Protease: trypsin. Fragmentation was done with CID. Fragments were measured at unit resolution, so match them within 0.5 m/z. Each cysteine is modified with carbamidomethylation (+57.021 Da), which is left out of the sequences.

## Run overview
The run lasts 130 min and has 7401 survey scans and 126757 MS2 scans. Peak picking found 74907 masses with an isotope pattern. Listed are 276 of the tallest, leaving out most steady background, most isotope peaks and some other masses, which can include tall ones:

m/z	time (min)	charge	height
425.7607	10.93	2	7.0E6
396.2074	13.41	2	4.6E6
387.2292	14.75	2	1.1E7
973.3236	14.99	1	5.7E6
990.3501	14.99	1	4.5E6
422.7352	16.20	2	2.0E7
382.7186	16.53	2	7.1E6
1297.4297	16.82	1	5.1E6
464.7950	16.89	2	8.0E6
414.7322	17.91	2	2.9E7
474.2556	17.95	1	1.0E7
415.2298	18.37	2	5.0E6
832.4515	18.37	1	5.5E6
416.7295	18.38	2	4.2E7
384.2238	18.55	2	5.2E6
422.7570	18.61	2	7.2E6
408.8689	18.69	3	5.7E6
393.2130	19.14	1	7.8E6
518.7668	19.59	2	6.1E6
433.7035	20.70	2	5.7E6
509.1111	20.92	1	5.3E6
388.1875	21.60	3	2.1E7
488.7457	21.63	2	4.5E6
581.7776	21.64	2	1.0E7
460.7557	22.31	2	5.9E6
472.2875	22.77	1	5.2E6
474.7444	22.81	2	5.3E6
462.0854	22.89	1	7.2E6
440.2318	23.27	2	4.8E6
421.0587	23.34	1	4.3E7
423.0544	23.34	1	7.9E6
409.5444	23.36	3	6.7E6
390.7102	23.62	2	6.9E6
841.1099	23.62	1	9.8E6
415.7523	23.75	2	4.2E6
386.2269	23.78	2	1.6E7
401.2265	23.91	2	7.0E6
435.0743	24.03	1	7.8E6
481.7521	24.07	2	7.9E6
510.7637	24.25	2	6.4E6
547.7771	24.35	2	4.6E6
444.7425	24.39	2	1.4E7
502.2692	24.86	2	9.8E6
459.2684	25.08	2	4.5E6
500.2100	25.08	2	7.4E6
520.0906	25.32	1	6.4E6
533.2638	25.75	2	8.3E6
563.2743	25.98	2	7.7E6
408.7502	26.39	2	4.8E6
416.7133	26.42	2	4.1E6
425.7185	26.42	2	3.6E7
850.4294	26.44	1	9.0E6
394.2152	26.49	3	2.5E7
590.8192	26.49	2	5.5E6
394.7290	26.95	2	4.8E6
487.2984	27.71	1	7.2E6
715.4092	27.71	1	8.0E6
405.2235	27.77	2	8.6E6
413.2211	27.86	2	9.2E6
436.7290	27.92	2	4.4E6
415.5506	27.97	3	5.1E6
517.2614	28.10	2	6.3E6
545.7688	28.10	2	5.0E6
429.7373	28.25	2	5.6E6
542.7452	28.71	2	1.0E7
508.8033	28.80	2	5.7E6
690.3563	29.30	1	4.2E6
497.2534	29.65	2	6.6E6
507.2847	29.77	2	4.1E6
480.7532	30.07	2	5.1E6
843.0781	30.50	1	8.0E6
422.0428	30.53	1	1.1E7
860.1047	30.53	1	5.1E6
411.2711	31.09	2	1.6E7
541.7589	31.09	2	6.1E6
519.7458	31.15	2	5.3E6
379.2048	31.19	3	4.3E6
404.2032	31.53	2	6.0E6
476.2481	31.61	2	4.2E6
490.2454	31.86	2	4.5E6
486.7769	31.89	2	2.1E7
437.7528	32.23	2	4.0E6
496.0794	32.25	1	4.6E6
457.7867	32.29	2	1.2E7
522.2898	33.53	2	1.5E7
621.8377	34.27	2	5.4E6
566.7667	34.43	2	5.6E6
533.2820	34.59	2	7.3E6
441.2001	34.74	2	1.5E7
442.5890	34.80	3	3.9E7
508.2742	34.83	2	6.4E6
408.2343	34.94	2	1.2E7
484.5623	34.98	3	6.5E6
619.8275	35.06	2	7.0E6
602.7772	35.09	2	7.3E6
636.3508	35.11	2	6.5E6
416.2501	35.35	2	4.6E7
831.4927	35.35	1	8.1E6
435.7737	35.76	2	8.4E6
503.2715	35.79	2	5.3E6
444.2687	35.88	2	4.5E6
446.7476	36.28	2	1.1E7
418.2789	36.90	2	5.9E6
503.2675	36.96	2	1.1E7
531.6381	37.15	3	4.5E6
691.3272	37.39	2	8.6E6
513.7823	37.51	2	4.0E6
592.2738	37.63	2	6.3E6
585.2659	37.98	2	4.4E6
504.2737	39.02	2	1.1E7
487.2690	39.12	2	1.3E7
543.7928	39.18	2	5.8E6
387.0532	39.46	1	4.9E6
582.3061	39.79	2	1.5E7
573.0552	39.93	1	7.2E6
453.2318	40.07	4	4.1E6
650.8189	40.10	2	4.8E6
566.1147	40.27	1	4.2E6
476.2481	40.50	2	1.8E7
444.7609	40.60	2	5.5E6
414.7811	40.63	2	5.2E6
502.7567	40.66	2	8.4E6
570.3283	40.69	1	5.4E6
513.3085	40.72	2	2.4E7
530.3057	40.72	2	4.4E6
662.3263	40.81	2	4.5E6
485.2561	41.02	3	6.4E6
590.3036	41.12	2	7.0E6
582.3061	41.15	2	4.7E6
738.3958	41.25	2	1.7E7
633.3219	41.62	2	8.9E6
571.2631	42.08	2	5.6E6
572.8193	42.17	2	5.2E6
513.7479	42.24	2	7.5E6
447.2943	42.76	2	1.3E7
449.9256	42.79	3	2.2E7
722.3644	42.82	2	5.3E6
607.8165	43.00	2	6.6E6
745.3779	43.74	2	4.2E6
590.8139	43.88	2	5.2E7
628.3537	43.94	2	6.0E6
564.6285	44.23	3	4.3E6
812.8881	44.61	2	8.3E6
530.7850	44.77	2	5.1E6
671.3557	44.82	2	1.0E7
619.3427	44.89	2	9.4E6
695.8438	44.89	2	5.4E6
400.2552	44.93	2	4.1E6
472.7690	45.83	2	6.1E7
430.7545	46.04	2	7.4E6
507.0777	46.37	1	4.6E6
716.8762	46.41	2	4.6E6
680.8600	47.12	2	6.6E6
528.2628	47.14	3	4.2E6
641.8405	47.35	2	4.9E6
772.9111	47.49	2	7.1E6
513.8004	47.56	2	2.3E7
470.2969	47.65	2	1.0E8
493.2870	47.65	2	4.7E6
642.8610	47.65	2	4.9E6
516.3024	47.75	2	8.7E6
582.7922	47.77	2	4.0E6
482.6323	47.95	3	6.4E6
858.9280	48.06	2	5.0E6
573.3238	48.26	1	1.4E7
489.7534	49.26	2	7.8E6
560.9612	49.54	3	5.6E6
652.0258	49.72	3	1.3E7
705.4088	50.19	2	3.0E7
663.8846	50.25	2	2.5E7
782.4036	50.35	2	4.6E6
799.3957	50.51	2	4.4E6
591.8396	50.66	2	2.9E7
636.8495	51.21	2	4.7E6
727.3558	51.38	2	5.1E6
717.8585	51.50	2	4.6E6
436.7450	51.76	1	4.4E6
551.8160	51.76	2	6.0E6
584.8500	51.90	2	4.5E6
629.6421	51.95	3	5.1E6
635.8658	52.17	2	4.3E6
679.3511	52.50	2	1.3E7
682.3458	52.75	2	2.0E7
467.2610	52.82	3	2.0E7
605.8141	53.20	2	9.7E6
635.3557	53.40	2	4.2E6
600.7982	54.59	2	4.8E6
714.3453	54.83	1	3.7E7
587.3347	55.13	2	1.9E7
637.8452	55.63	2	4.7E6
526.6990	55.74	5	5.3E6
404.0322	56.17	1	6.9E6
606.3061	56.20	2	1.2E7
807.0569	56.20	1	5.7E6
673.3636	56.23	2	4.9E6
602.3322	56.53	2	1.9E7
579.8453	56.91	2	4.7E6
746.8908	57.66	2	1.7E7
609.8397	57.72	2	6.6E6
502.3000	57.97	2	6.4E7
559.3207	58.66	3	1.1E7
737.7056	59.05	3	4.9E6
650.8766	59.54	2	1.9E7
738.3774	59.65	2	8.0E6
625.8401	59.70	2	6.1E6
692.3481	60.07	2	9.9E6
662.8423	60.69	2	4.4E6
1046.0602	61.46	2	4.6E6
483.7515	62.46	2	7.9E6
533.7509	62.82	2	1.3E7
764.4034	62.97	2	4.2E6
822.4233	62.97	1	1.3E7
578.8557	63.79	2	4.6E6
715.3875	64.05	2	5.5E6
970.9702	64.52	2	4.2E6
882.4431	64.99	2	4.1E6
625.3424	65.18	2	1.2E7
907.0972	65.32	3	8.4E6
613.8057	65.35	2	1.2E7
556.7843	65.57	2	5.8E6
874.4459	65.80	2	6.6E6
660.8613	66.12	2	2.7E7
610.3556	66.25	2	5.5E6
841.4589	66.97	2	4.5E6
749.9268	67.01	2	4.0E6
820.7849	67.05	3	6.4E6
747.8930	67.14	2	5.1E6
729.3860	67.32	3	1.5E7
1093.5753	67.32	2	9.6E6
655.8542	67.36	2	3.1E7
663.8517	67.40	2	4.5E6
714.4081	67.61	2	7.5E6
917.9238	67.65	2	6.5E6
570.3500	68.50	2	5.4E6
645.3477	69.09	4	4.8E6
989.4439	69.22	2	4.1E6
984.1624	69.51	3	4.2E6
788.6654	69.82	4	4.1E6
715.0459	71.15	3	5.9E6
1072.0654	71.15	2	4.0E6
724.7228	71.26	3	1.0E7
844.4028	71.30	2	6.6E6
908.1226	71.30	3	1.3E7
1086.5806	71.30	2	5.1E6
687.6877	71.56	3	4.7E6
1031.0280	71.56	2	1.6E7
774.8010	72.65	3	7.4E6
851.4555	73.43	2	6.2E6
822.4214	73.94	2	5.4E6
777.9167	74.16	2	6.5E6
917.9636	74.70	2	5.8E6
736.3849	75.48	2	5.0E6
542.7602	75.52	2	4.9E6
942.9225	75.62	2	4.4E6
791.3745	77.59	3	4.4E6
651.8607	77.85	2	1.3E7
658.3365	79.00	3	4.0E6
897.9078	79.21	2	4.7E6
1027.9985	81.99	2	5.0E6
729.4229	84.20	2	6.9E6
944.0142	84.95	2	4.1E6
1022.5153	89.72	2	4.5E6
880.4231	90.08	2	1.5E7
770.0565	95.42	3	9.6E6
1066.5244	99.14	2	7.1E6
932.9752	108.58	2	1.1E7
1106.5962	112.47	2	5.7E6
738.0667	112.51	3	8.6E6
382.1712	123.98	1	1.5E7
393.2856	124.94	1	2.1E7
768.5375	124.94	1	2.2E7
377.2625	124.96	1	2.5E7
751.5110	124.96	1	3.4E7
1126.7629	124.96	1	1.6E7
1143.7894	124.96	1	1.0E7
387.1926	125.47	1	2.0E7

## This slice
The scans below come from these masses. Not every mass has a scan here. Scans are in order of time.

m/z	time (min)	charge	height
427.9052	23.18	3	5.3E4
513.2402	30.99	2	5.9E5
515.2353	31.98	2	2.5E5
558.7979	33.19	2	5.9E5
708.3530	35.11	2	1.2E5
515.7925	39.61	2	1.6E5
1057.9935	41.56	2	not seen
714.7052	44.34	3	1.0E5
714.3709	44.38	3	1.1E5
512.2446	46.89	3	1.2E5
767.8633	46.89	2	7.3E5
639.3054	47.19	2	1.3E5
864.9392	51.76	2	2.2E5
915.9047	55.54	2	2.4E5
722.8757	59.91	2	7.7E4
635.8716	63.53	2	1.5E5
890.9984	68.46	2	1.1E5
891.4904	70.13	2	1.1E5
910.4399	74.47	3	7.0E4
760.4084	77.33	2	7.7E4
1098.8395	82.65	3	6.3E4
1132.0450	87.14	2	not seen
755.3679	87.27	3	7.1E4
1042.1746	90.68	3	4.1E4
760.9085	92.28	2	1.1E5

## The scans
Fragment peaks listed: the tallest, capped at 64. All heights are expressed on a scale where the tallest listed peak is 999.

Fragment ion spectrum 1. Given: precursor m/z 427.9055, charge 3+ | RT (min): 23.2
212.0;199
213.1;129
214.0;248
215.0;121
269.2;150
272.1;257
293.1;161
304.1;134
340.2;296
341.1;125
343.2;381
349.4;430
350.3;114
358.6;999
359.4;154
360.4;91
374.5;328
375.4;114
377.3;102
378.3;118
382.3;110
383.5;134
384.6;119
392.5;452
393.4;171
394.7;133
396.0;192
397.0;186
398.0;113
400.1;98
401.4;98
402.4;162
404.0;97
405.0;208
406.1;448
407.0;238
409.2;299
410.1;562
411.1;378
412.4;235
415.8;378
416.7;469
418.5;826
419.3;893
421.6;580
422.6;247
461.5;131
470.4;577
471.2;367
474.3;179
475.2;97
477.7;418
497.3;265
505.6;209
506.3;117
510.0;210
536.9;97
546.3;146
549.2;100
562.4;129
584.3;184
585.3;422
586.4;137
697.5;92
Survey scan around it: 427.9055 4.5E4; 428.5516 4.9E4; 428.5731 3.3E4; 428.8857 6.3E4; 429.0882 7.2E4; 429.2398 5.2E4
Ions assigned: y2 (272.1); y3 (343.2); b7(2+) (349.4); b8(2+) (406.1); b9(2+) (470.4); y4 (471.2); b5 (497.3); b6 (584.3); y5 (585.3); y5 isotope (586.4)
Shortlist:
1) RPGSVSLNQAPR (99%)

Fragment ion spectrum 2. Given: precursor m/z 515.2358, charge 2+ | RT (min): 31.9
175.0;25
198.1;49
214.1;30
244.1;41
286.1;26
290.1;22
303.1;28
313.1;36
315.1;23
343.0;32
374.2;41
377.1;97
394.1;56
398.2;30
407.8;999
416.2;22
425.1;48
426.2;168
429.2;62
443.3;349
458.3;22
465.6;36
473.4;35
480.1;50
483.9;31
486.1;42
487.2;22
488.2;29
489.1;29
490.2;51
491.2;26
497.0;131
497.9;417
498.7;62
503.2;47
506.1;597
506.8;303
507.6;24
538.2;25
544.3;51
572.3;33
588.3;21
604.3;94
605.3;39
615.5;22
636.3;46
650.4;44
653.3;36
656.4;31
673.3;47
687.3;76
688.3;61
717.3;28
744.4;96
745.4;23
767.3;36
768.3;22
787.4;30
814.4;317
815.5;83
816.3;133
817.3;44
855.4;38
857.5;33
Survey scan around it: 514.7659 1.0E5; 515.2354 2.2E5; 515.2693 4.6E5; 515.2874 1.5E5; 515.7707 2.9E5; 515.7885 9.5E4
Ions assigned: y1 (175.0); b2 (214.1); y2-H2O (244.1); a3 (315.1); b3 (343.0); y3 (425.1); b4 (458.3); parent-H2O(2+) (506.1); y4 (572.3); b5-NH3 (588.3); y5 (687.3); y6 (816.3); y6 isotope (817.3); b7 (855.4)
Shortlist:
1) VNEDFYSR (99%)

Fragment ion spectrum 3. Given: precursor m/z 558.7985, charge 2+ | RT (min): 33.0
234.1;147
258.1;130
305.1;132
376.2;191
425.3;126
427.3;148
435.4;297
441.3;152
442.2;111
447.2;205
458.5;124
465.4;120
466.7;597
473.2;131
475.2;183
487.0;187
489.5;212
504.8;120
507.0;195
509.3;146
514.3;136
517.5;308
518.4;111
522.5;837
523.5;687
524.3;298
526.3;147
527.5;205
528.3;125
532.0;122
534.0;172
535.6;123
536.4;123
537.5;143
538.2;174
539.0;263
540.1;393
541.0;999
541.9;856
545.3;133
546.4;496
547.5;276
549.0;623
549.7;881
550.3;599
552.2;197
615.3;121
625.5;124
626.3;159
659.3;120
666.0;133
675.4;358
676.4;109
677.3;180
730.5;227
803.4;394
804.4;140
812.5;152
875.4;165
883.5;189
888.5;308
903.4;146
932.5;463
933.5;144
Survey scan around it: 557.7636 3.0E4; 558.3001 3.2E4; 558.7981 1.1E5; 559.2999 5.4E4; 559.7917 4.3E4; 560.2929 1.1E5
Ions assigned: y2 (234.1); y3 (305.1); y4 (376.2); b4-NH3 (425.3); y5 (447.2); y9(2+) (466.7); y6-NH3 (545.3); parent-H2O(2+) (549.7); y7 (675.4); y7 isotope (676.4); y8 (803.4); y8 isotope (804.4); b8 (812.5); b9 (883.5); y9 (932.5); y9 isotope (933.5)
Shortlist:
1) ALEQLDAAASK (99%)

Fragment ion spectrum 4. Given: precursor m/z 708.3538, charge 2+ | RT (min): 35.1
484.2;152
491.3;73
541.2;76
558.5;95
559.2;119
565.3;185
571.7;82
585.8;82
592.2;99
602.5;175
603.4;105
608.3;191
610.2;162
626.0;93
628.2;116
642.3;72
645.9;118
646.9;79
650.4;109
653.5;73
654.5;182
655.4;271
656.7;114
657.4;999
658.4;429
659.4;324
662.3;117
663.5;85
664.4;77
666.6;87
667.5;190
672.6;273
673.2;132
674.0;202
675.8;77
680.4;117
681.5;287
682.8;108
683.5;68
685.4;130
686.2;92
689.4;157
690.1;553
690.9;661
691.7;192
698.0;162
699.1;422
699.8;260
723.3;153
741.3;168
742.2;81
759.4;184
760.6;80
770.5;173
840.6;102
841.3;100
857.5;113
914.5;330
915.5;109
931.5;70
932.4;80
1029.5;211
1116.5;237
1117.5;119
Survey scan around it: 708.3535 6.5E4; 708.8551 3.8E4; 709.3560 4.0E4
Ions assigned: b5-H2O (484.2); b6-H2O (541.2); b6 (559.2); y13(2+) (608.3); b7-H2O (628.2); y7 (657.4); y7 isotope (658.4); parent-H2O(2+) (699.1); b8-H2O (741.3); b8-H2O isotope (742.2); b8 (759.4); y8 (770.5); y9 (857.5); y10 (914.5); y10 isotope (915.5); y11 (1029.5); y12 (1116.5); y12 isotope (1117.5)
Shortlist:
1) EAVSDGSLPEGGVAK (99%)

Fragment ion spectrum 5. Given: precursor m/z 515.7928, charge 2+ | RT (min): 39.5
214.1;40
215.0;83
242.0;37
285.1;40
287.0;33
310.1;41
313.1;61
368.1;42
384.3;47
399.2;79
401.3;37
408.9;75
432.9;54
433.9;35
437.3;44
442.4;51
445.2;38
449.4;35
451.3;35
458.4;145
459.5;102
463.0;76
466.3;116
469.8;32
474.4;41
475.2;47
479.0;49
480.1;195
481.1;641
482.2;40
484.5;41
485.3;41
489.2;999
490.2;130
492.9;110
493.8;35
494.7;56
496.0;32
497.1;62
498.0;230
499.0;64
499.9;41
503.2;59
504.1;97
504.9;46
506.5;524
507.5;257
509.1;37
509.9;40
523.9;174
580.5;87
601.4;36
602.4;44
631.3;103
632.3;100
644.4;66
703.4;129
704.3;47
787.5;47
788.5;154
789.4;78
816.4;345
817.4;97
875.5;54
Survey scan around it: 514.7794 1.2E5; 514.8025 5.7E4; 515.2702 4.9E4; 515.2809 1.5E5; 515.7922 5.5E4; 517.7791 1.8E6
Ions assigned: b2 (215.0); b3-H2O (310.1); b4 (399.2); y4-H2O (485.3); y4 (503.2); parent-H2O(2+) (506.5); y5 (632.3); y6 (703.4); y6 isotope (704.3); y7 (816.4); y7 isotope (817.4)
Shortlist:
1) LTLAENELK (98%)

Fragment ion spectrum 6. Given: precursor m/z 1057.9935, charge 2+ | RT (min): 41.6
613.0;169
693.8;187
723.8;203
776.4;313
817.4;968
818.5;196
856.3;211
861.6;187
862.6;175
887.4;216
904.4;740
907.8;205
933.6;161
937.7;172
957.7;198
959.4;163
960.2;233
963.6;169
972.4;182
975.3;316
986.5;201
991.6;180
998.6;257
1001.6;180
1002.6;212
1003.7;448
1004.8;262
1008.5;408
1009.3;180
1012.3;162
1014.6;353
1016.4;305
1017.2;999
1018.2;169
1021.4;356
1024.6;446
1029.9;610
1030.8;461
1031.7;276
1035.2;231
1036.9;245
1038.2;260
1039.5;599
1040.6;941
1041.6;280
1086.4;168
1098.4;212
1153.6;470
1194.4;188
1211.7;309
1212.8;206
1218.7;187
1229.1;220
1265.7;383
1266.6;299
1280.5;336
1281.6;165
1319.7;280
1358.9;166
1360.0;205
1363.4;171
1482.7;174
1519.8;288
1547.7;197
Ions assigned: y8 (817.4); y8 isotope (818.5); y9-NH3 (887.4); y9 (904.4); y19(2+) (1001.6); b10 (1098.4); b11 (1211.7); b11 isotope (1212.8); y12 (1218.7); y13 (1319.7); y14 (1482.7)
Shortlist:
1) IESSSEYTSNLSPTSANATR (90%)

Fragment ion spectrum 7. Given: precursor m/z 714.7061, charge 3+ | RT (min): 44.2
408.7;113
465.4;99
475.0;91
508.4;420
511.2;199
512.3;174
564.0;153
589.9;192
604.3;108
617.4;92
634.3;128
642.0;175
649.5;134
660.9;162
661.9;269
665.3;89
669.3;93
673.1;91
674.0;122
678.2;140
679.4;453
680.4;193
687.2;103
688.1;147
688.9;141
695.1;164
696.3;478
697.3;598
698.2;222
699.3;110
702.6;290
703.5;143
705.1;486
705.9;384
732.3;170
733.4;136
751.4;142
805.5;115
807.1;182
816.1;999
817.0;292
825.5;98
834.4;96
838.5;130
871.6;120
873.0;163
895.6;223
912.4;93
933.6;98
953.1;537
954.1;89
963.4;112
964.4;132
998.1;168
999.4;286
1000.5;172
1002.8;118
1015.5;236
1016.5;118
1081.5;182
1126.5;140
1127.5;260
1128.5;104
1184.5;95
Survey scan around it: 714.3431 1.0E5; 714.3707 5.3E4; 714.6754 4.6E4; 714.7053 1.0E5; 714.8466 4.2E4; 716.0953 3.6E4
Ions assigned: b6 (634.3); b13(2+) (696.3); y12(2+) (705.1); y6 (751.4); b8 (834.4); y7 (838.5); y16(2+) (895.6); b17(2+) (933.6); y17(2+) (953.1); b18(2+) (998.1); y18(2+) (1002.8); y9 (1081.5)
Shortlist:
1) HVDPANVTLLDQSPHQLEK selected as M+1 (99%)

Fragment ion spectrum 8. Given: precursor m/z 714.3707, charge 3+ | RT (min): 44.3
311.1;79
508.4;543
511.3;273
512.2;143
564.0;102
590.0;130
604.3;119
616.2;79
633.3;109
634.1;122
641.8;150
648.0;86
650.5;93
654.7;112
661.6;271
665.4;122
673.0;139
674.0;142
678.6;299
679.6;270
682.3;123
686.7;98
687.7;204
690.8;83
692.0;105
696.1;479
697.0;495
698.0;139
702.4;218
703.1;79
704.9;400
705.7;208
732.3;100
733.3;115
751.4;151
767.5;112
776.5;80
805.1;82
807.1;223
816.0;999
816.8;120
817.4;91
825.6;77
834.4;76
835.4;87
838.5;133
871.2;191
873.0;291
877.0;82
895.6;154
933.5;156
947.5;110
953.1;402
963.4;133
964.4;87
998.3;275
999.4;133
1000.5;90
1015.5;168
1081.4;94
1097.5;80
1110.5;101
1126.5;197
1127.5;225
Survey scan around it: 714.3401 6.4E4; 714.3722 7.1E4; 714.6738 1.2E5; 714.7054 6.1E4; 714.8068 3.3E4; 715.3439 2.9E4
Ions assigned: b6-H2O (616.2); y11(2+) or y5 (654.7); b13(2+) (696.1); y12(2+) (704.9); b7 (733.3); y6 (751.4); b8-NH3 (817.4); b8 (834.4); y7 (838.5); b16(2+) (877.0); y16(2+) (895.6); b17(2+) (933.5); b9 (947.5); y17(2+) (953.1); b18(2+) (998.3); y9 (1081.4)
Shortlist:
1) HVDPANVTLLDQSPHQLEK (99%)

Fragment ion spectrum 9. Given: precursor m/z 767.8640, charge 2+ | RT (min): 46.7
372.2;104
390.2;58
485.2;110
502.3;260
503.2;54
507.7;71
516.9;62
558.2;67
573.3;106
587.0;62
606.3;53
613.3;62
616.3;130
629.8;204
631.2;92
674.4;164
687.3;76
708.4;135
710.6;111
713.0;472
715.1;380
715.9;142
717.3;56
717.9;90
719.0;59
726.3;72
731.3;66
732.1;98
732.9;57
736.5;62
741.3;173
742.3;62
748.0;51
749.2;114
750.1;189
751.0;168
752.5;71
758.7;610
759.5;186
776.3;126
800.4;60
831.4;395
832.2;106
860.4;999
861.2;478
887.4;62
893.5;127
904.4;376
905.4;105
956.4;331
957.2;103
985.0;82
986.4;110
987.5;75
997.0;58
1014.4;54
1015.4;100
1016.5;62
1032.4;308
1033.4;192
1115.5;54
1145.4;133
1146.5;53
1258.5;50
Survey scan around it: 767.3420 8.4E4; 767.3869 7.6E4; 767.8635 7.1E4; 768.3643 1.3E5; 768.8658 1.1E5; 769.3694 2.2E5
Ions assigned: b3-H2O (372.2); b3 (390.2); y4-NH3 or b4-H2O (485.2); y4 (502.3); y8(2+) (516.9); y9(2+) (573.3); b5-H2O (613.3); y5 (616.3); y10(2+) (629.8); b5 (631.2); b6-H2O (741.3); parent-H2O(2+) (758.7); y6 (776.3); y7-NH3 (887.4); y7 (904.4); y7 isotope (905.4); y8-H2O (1014.4); b8-H2O or y8-NH3 (1015.4); y8 (1032.4); y9 (1145.4); y9 isotope (1146.5); y10 (1258.5)
Shortlist:
1) EFLLQQCNPEEK (99%)

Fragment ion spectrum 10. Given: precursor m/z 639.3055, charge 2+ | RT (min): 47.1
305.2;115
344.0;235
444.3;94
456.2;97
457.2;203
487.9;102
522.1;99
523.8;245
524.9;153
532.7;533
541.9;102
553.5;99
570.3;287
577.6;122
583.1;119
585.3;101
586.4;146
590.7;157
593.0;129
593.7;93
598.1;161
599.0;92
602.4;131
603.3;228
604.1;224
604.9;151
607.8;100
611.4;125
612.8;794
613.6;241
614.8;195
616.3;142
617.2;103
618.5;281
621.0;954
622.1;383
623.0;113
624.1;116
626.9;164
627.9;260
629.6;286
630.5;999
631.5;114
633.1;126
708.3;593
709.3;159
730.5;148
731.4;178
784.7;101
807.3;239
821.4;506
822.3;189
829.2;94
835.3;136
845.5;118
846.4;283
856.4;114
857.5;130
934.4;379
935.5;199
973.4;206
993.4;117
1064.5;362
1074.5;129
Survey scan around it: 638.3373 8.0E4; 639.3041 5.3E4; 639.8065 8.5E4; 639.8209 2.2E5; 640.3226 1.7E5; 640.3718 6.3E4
Ions assigned: y3 (305.2); b3 (344.0); b4 (457.2); b5 (570.3); parent-H2O(2+) (630.5); y7 (708.3); y7 isotope (709.3); y8 (821.4); y8 isotope (822.3); y9 (934.4); y9 isotope (935.5); b9 (973.4); b10 (1074.5)
Shortlist:
1) DDILLDCGATGK (99%)

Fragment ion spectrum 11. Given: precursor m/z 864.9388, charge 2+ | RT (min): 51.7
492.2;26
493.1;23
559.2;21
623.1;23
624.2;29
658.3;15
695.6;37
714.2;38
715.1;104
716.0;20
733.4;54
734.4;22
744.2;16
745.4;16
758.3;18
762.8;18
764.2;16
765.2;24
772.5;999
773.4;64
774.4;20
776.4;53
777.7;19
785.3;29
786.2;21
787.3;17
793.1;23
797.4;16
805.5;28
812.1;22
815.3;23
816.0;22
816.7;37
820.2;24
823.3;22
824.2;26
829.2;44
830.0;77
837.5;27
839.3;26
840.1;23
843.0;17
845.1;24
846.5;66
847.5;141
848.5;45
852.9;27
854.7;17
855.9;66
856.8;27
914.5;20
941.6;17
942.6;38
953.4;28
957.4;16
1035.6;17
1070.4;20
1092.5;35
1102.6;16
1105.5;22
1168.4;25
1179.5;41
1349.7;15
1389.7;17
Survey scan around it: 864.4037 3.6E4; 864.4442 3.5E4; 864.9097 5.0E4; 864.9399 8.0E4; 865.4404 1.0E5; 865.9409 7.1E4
Ions assigned: y16-H2O(2+) (715.1); b9-H2O (733.4); y17(2+) (772.5); y8 (776.4); y9 (847.5); y9 isotope (848.5); parent-H2O(2+) (855.9); b11 (953.4); y12 (1092.5); y13 (1179.5)
Shortlist:
1) ANPGPISGGMAPIYGAAGK (90%)

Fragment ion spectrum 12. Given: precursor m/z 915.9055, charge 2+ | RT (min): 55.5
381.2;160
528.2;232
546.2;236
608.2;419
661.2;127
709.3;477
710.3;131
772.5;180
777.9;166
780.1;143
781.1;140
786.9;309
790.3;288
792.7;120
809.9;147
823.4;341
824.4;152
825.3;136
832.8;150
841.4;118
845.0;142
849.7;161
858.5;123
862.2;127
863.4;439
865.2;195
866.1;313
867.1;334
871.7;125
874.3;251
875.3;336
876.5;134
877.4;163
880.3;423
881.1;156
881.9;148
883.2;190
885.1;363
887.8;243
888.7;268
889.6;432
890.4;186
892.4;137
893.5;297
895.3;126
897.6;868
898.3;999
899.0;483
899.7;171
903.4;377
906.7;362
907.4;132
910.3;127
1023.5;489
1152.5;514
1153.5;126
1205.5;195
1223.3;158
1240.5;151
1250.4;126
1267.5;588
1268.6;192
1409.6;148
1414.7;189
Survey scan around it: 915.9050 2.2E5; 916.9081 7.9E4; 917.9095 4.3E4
Ions assigned: b5-H2O (546.2); y5 (608.2); b6-H2O (661.2); y6 (709.3); y6 isotope (710.3); y14(2+) (786.9); b7-H2O (790.3); y7 (823.4); y7 isotope (824.4); parent-H2O(2+) (906.7); y8 (910.3); y9 (1023.5); y10 (1152.5); y10 isotope (1153.5); b11-H2O (1205.5); b11 (1223.3); y11 (1267.5); y11 isotope (1268.6); b13 (1409.6); y12 (1414.7)
Shortlist:
1) EEGTFDELSNTGEQFK (99%)

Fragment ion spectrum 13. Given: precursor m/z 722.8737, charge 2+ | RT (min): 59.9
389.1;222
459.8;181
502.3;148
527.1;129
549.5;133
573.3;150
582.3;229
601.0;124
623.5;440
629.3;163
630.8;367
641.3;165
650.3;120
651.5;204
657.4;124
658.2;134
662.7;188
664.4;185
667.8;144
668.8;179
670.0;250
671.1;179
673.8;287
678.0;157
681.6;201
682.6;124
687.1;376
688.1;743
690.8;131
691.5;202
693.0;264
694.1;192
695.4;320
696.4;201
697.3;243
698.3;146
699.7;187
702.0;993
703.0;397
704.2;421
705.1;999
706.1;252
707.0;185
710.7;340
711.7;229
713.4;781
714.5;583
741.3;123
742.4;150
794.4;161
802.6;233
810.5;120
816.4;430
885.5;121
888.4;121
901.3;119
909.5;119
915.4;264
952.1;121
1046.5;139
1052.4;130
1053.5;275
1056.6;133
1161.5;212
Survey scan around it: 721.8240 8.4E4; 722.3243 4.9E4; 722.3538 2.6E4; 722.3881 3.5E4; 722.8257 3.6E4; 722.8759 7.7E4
Ions assigned: y3 (389.1); y4 (502.3); y5 (573.3); b6 (629.3); y11(2+) (630.8); parent-H2O(2+) (713.4); y7 (816.4); y8 (915.4); y9 (1046.5); y10 (1161.5)
Shortlist:
1) IAVDMVNEALVDR (99%)

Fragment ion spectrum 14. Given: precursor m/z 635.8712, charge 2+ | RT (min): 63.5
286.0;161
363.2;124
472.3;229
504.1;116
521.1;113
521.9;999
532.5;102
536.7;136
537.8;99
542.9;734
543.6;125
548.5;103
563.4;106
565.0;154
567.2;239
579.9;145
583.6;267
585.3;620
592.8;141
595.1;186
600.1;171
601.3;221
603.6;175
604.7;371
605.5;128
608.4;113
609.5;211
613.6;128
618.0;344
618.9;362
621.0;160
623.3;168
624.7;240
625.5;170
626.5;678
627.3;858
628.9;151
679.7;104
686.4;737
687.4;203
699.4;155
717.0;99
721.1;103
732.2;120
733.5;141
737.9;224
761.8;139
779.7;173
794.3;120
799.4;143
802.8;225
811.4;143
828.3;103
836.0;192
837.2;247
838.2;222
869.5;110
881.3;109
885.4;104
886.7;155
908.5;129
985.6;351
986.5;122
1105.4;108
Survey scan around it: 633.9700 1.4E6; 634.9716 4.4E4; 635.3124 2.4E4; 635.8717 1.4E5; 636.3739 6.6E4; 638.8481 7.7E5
Ions assigned: b3 (286.0); y3 (363.2); b5 (472.3); y10(2+) (542.9); b6-H2O (567.2); b6 (585.3); parent-H2O(2+) (627.3); y6 (686.4); y6 isotope (687.4); y7 (799.4); b9 (908.5); y9 (985.6); y9 isotope (986.5)
Shortlist:
1) SVVGEIPLLSTR (99%)

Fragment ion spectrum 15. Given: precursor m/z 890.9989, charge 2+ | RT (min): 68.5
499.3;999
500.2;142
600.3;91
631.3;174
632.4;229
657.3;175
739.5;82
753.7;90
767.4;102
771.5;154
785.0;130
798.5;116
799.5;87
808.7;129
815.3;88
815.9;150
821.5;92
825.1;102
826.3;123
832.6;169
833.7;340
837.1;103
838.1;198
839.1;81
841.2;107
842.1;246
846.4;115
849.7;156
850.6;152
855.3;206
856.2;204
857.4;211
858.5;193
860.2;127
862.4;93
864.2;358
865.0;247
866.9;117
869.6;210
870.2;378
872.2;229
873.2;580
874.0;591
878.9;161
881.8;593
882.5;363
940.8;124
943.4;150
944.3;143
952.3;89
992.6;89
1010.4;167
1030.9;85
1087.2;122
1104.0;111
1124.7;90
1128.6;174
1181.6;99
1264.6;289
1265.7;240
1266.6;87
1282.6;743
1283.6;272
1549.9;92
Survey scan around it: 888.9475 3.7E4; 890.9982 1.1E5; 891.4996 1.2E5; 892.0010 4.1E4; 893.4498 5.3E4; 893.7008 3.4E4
Ions assigned: y5 (499.3); y5 isotope (500.2); y6 (600.3); y7 (657.3); a7 (739.5); b7 (767.4); y16(2+) (785.0); parent-H2O(2+) (881.8); y10 (943.4); b10-H2O (992.6); b10 (1010.4); b11 (1124.7); y12 (1128.6); b12 (1181.6); b13-H2O (1264.6); b13-H2O isotope (1265.7); b13 (1282.6); b13 isotope (1283.6); b16 (1549.9)
Shortlist:
1) VLLDIVNATANGTPGLGR (99%)

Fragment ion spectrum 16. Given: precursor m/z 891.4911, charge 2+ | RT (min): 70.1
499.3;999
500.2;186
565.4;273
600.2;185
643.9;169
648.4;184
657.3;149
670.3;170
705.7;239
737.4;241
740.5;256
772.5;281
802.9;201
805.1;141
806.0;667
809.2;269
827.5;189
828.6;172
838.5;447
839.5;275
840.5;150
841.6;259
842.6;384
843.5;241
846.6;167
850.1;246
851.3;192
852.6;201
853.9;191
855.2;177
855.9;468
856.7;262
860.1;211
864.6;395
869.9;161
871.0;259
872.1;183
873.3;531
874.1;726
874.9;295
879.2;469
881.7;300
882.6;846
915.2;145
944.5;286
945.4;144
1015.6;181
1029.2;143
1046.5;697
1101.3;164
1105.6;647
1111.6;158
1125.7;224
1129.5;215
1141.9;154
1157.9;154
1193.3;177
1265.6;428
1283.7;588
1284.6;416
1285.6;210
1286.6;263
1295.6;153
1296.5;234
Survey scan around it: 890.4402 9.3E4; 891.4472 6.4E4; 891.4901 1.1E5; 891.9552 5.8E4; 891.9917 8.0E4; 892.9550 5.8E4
Ions assigned: y5 (499.3); y5 isotope (500.2); y12(2+) (565.4); y7 (657.3); y8 (772.5); b8 (838.5); b8 isotope (839.5); y9 (843.5); parent-H2O(2+) (882.6); y10 (944.5); y10 isotope (945.4); y11 (1015.6); y12-H2O (1111.6); b11 (1125.7); y12 (1129.5); b13-H2O (1265.6); b13 (1283.7); b13 isotope (1284.6)
Shortlist:
1) VLLDIVNATAN[Deamidated]GTPGLGR (98%)

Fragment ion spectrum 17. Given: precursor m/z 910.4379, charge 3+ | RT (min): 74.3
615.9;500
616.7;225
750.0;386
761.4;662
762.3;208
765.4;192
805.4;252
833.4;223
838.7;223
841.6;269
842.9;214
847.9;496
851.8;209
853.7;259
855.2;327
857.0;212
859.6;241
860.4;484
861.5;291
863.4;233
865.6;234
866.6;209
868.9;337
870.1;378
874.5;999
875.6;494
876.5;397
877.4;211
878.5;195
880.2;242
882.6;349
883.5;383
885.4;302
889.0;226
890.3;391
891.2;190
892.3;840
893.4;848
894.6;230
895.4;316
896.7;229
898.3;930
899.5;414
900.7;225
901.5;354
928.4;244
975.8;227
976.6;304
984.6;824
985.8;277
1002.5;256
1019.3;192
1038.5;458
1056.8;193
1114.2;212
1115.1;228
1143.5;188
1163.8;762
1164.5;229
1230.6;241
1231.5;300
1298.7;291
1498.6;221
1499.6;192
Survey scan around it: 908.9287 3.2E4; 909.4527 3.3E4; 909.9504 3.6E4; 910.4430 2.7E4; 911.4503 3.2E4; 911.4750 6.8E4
Ions assigned: y11(2+) (615.9); b14(2+) (750.0); y7 (761.4); y7 isotope (762.3); a8 (805.4); b8 (833.4); y15(2+) or b16-H2O(2+) (855.2); y8 (874.5); y8 isotope (875.6); b17(2+) (928.4); b18(2+) (984.6); y9 (1002.5); b21(2+) (1114.2); b22(2+) (1163.8); y11 (1230.6); b14 (1498.6); b14 isotope (1499.6)
Shortlist:
1) VSPAIDHLDAYDSNPMQLGMAVVER selected as M+1 (75%)
2) VSPAIDHLDAYDSN[Deamidated]PMQLGMAVVER (10%)
3) something unlisted (15%)
The 1 Da shift has two readings: isotope or deamidation.

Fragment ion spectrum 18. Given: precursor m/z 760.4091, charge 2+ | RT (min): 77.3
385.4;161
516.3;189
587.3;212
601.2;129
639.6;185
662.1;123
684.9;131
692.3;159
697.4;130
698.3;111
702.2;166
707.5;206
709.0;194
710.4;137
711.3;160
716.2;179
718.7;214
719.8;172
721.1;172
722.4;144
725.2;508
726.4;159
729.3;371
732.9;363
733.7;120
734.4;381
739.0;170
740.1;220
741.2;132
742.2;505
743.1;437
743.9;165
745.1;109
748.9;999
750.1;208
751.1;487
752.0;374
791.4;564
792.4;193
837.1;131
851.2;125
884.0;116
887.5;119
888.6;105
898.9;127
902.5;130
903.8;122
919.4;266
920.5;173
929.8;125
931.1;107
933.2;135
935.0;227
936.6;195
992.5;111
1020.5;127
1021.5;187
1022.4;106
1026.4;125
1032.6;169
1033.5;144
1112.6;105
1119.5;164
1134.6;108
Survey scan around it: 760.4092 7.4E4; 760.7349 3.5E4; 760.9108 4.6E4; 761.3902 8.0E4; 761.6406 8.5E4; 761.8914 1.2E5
Ions assigned: y4 (516.3); y5 (587.3); b6 (601.2); b7-H2O (711.3); b7 (729.3); y6 (734.4); parent-H2O(2+) (751.1); y7 (791.4); y7 isotope (792.4); y8-NH3 (902.5); y8 (919.4); y8 isotope (920.5); y9 (1032.6); y10 or b11 (1119.5)
Shortlist:
1) LEASSLQGFADLLR (99%)

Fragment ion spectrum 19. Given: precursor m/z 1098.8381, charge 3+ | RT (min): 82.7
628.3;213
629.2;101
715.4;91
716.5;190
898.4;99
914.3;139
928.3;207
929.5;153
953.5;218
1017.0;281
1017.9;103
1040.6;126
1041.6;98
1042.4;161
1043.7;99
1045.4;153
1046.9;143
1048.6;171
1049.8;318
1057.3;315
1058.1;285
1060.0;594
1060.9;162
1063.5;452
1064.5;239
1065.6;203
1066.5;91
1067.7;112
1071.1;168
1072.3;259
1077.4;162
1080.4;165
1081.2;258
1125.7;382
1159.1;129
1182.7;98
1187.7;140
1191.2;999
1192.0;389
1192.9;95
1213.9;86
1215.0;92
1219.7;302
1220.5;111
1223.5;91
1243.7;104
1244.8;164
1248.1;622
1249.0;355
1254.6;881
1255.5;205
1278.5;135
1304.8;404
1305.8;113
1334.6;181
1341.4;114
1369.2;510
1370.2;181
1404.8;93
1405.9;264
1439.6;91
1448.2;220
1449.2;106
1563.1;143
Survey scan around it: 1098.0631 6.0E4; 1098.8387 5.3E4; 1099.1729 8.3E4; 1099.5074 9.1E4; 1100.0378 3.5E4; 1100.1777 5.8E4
Ions assigned: y12(2+) (716.5); b9 (914.3); y8 (928.3); y16(2+) (953.5); y27(3+) (1042.4); b10 (1045.4); y18(2+) (1060.0); y19(2+) (1125.7); y20(2+) (1191.2); y22(2+) (1304.8); y23(2+) (1369.2); y24(2+) (1404.8); y25(2+) (1448.2); y27(2+) (1563.1)
Shortlist:
1) VANDSAENIMMNVSEEELYNLPTAEFAHR (90%)

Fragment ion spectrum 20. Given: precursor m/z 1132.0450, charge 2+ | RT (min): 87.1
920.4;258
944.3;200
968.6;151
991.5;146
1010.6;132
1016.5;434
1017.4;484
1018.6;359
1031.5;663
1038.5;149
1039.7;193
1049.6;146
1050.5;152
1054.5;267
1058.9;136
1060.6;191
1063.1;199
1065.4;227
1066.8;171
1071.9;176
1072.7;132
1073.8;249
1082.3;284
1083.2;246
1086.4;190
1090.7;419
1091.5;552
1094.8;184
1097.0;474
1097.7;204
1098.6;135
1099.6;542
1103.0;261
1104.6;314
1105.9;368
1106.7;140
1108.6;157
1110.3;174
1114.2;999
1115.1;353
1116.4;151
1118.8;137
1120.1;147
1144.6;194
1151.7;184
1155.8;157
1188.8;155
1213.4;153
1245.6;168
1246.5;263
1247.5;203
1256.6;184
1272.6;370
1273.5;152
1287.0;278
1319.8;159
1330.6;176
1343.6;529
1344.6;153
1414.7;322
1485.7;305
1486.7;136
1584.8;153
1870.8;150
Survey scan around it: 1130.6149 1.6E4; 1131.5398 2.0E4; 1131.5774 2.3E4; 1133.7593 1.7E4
Ions assigned: b9 (920.4); y7 (944.3); b10 (991.5); y8 (1031.5); y19(2+) (1050.5); y9 (1144.6); y10 (1272.6); y10 isotope (1273.5); y11 (1343.6); y11 isotope (1344.6); y12 (1414.7); y13 (1485.7); y13 isotope (1486.7); y14 (1584.8)
Shortlist:
1) YTDDALVAAAQLSYQYISDR (90%)

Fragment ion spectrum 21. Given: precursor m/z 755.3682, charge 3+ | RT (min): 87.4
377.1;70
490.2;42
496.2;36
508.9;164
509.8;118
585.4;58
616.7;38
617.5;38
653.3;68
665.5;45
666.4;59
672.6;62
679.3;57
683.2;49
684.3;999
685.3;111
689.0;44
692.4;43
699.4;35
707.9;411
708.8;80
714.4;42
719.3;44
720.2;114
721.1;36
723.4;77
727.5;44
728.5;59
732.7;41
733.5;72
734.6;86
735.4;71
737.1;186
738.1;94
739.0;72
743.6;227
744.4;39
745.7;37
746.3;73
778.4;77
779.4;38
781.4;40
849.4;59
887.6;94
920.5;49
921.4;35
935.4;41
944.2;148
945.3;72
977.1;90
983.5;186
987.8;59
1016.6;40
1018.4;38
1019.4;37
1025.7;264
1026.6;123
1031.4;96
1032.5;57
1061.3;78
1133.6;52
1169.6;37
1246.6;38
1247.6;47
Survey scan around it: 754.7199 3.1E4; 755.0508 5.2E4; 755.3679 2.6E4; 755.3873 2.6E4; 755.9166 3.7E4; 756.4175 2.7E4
Ions assigned: y3 (377.1); y4 (490.2); y5 (653.3); b6 (679.3); y12(2+) (707.9); y13-H2O(2+) or y13-NH3(2+) (734.6); y13(2+) (743.6); b7 (778.4); b7 isotope (779.4); y6 (781.4); b16(2+) (887.6); b9 (920.5); b9 isotope (921.4); b17(2+) or y7 (944.2); y8 (1031.4); y8 isotope (1032.5)
Shortlist:
1) YTDDALVAAAQLSYQYISDR selected as M+1 (99%)

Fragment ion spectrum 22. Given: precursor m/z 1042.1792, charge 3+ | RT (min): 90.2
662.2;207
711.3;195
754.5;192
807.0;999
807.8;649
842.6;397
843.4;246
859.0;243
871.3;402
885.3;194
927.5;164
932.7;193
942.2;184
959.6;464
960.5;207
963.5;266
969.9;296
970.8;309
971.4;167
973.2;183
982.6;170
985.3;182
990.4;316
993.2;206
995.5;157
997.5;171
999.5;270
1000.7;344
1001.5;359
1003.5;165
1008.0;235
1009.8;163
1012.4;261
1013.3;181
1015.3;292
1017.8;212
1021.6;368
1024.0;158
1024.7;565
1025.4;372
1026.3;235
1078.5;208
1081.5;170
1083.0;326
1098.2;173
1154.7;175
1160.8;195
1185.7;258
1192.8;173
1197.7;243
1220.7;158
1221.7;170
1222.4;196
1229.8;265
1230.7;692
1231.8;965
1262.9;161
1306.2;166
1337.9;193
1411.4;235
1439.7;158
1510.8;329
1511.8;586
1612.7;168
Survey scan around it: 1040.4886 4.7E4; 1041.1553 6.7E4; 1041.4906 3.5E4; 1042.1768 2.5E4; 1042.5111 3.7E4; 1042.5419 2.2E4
Ions assigned: b7 (754.5); y15(2+) (807.0); y16(2+) (842.6); y17(2+) (871.3); y8 (885.3); b19(2+) (969.9); y19(2+) (970.8); y20(2+) (1021.6); y21(2+) (1078.5); b10 (1081.5); y24(2+) (1220.7); b25(2+) (1337.9); b14 (1439.7); b15 (1510.8); y15 (1612.7)
Shortlist:
1) ELAQQIADVLTEAGAPCGINSVCLYGGTSK selected as M+2 (90%)

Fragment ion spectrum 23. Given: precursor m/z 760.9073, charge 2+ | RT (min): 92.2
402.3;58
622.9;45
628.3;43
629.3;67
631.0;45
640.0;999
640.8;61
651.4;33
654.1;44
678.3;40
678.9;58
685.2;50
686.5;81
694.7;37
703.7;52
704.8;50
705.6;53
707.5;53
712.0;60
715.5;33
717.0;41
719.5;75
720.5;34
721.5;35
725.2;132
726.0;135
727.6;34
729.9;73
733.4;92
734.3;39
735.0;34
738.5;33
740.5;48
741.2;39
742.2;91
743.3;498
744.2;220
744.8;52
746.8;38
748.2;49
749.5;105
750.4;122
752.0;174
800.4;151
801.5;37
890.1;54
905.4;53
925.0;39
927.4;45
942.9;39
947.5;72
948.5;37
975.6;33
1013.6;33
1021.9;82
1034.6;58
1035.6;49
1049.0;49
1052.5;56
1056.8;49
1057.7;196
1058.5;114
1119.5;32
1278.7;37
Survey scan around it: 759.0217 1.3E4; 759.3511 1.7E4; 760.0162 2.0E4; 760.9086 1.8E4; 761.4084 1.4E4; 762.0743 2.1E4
Ions assigned: y3 (402.3); y5 (628.3); y11(2+) (640.0); y6 (743.3); y6 isotope (744.2); a7 (750.4); parent-H2O(2+) (752.0); y7 (800.4); y7 isotope (801.5); y8 (947.5); y8 isotope (948.5); y9 (1034.6); b10 (1119.5); y11 (1278.7)
Shortlist:
1) ELPFSFGDLLNLR (99%)

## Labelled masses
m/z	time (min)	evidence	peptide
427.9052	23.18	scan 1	RPGSVSLNQAPR
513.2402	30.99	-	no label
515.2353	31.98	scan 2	VNEDFYSR
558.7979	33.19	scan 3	ALEQLDAAASK
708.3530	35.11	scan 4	EAVSDGSLPEGGVAK
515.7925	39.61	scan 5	LTLAENELK
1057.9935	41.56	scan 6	IESSSEYTSNLSPTSANATR
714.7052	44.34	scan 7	HVDPANVTLLDQSPHQLEK selected as M+1
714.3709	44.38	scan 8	HVDPANVTLLDQSPHQLEK
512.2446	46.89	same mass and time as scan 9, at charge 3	EFLLQQCNPEEK
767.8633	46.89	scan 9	EFLLQQCNPEEK
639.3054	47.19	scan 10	DDILLDCGATGK
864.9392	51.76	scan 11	ANPGPISGGMAPIYGAAGK
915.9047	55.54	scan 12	EEGTFDELSNTGEQFK
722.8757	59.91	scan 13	IAVDMVNEALVDR
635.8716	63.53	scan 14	SVVGEIPLLSTR
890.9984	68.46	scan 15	VLLDIVNATANGTPGLGR
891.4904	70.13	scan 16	VLLDIVNATAN[Deamidated]GTPGLGR
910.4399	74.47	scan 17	VSPAIDHLDAYDSNPMQLGMAVVER selected as M+1 (uncertain)
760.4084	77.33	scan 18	LEASSLQGFADLLR
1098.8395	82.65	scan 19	VANDSAENIMMNVSEEELYNLPTAEFAHR
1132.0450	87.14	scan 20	YTDDALVAAAQLSYQYISDR
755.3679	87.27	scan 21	YTDDALVAAAQLSYQYISDR selected as M+1
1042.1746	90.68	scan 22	ELAQQIADVLTEAGAPCGINSVCLYGGTSK selected as M+2
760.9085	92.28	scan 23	ELPFSFGDLLNLR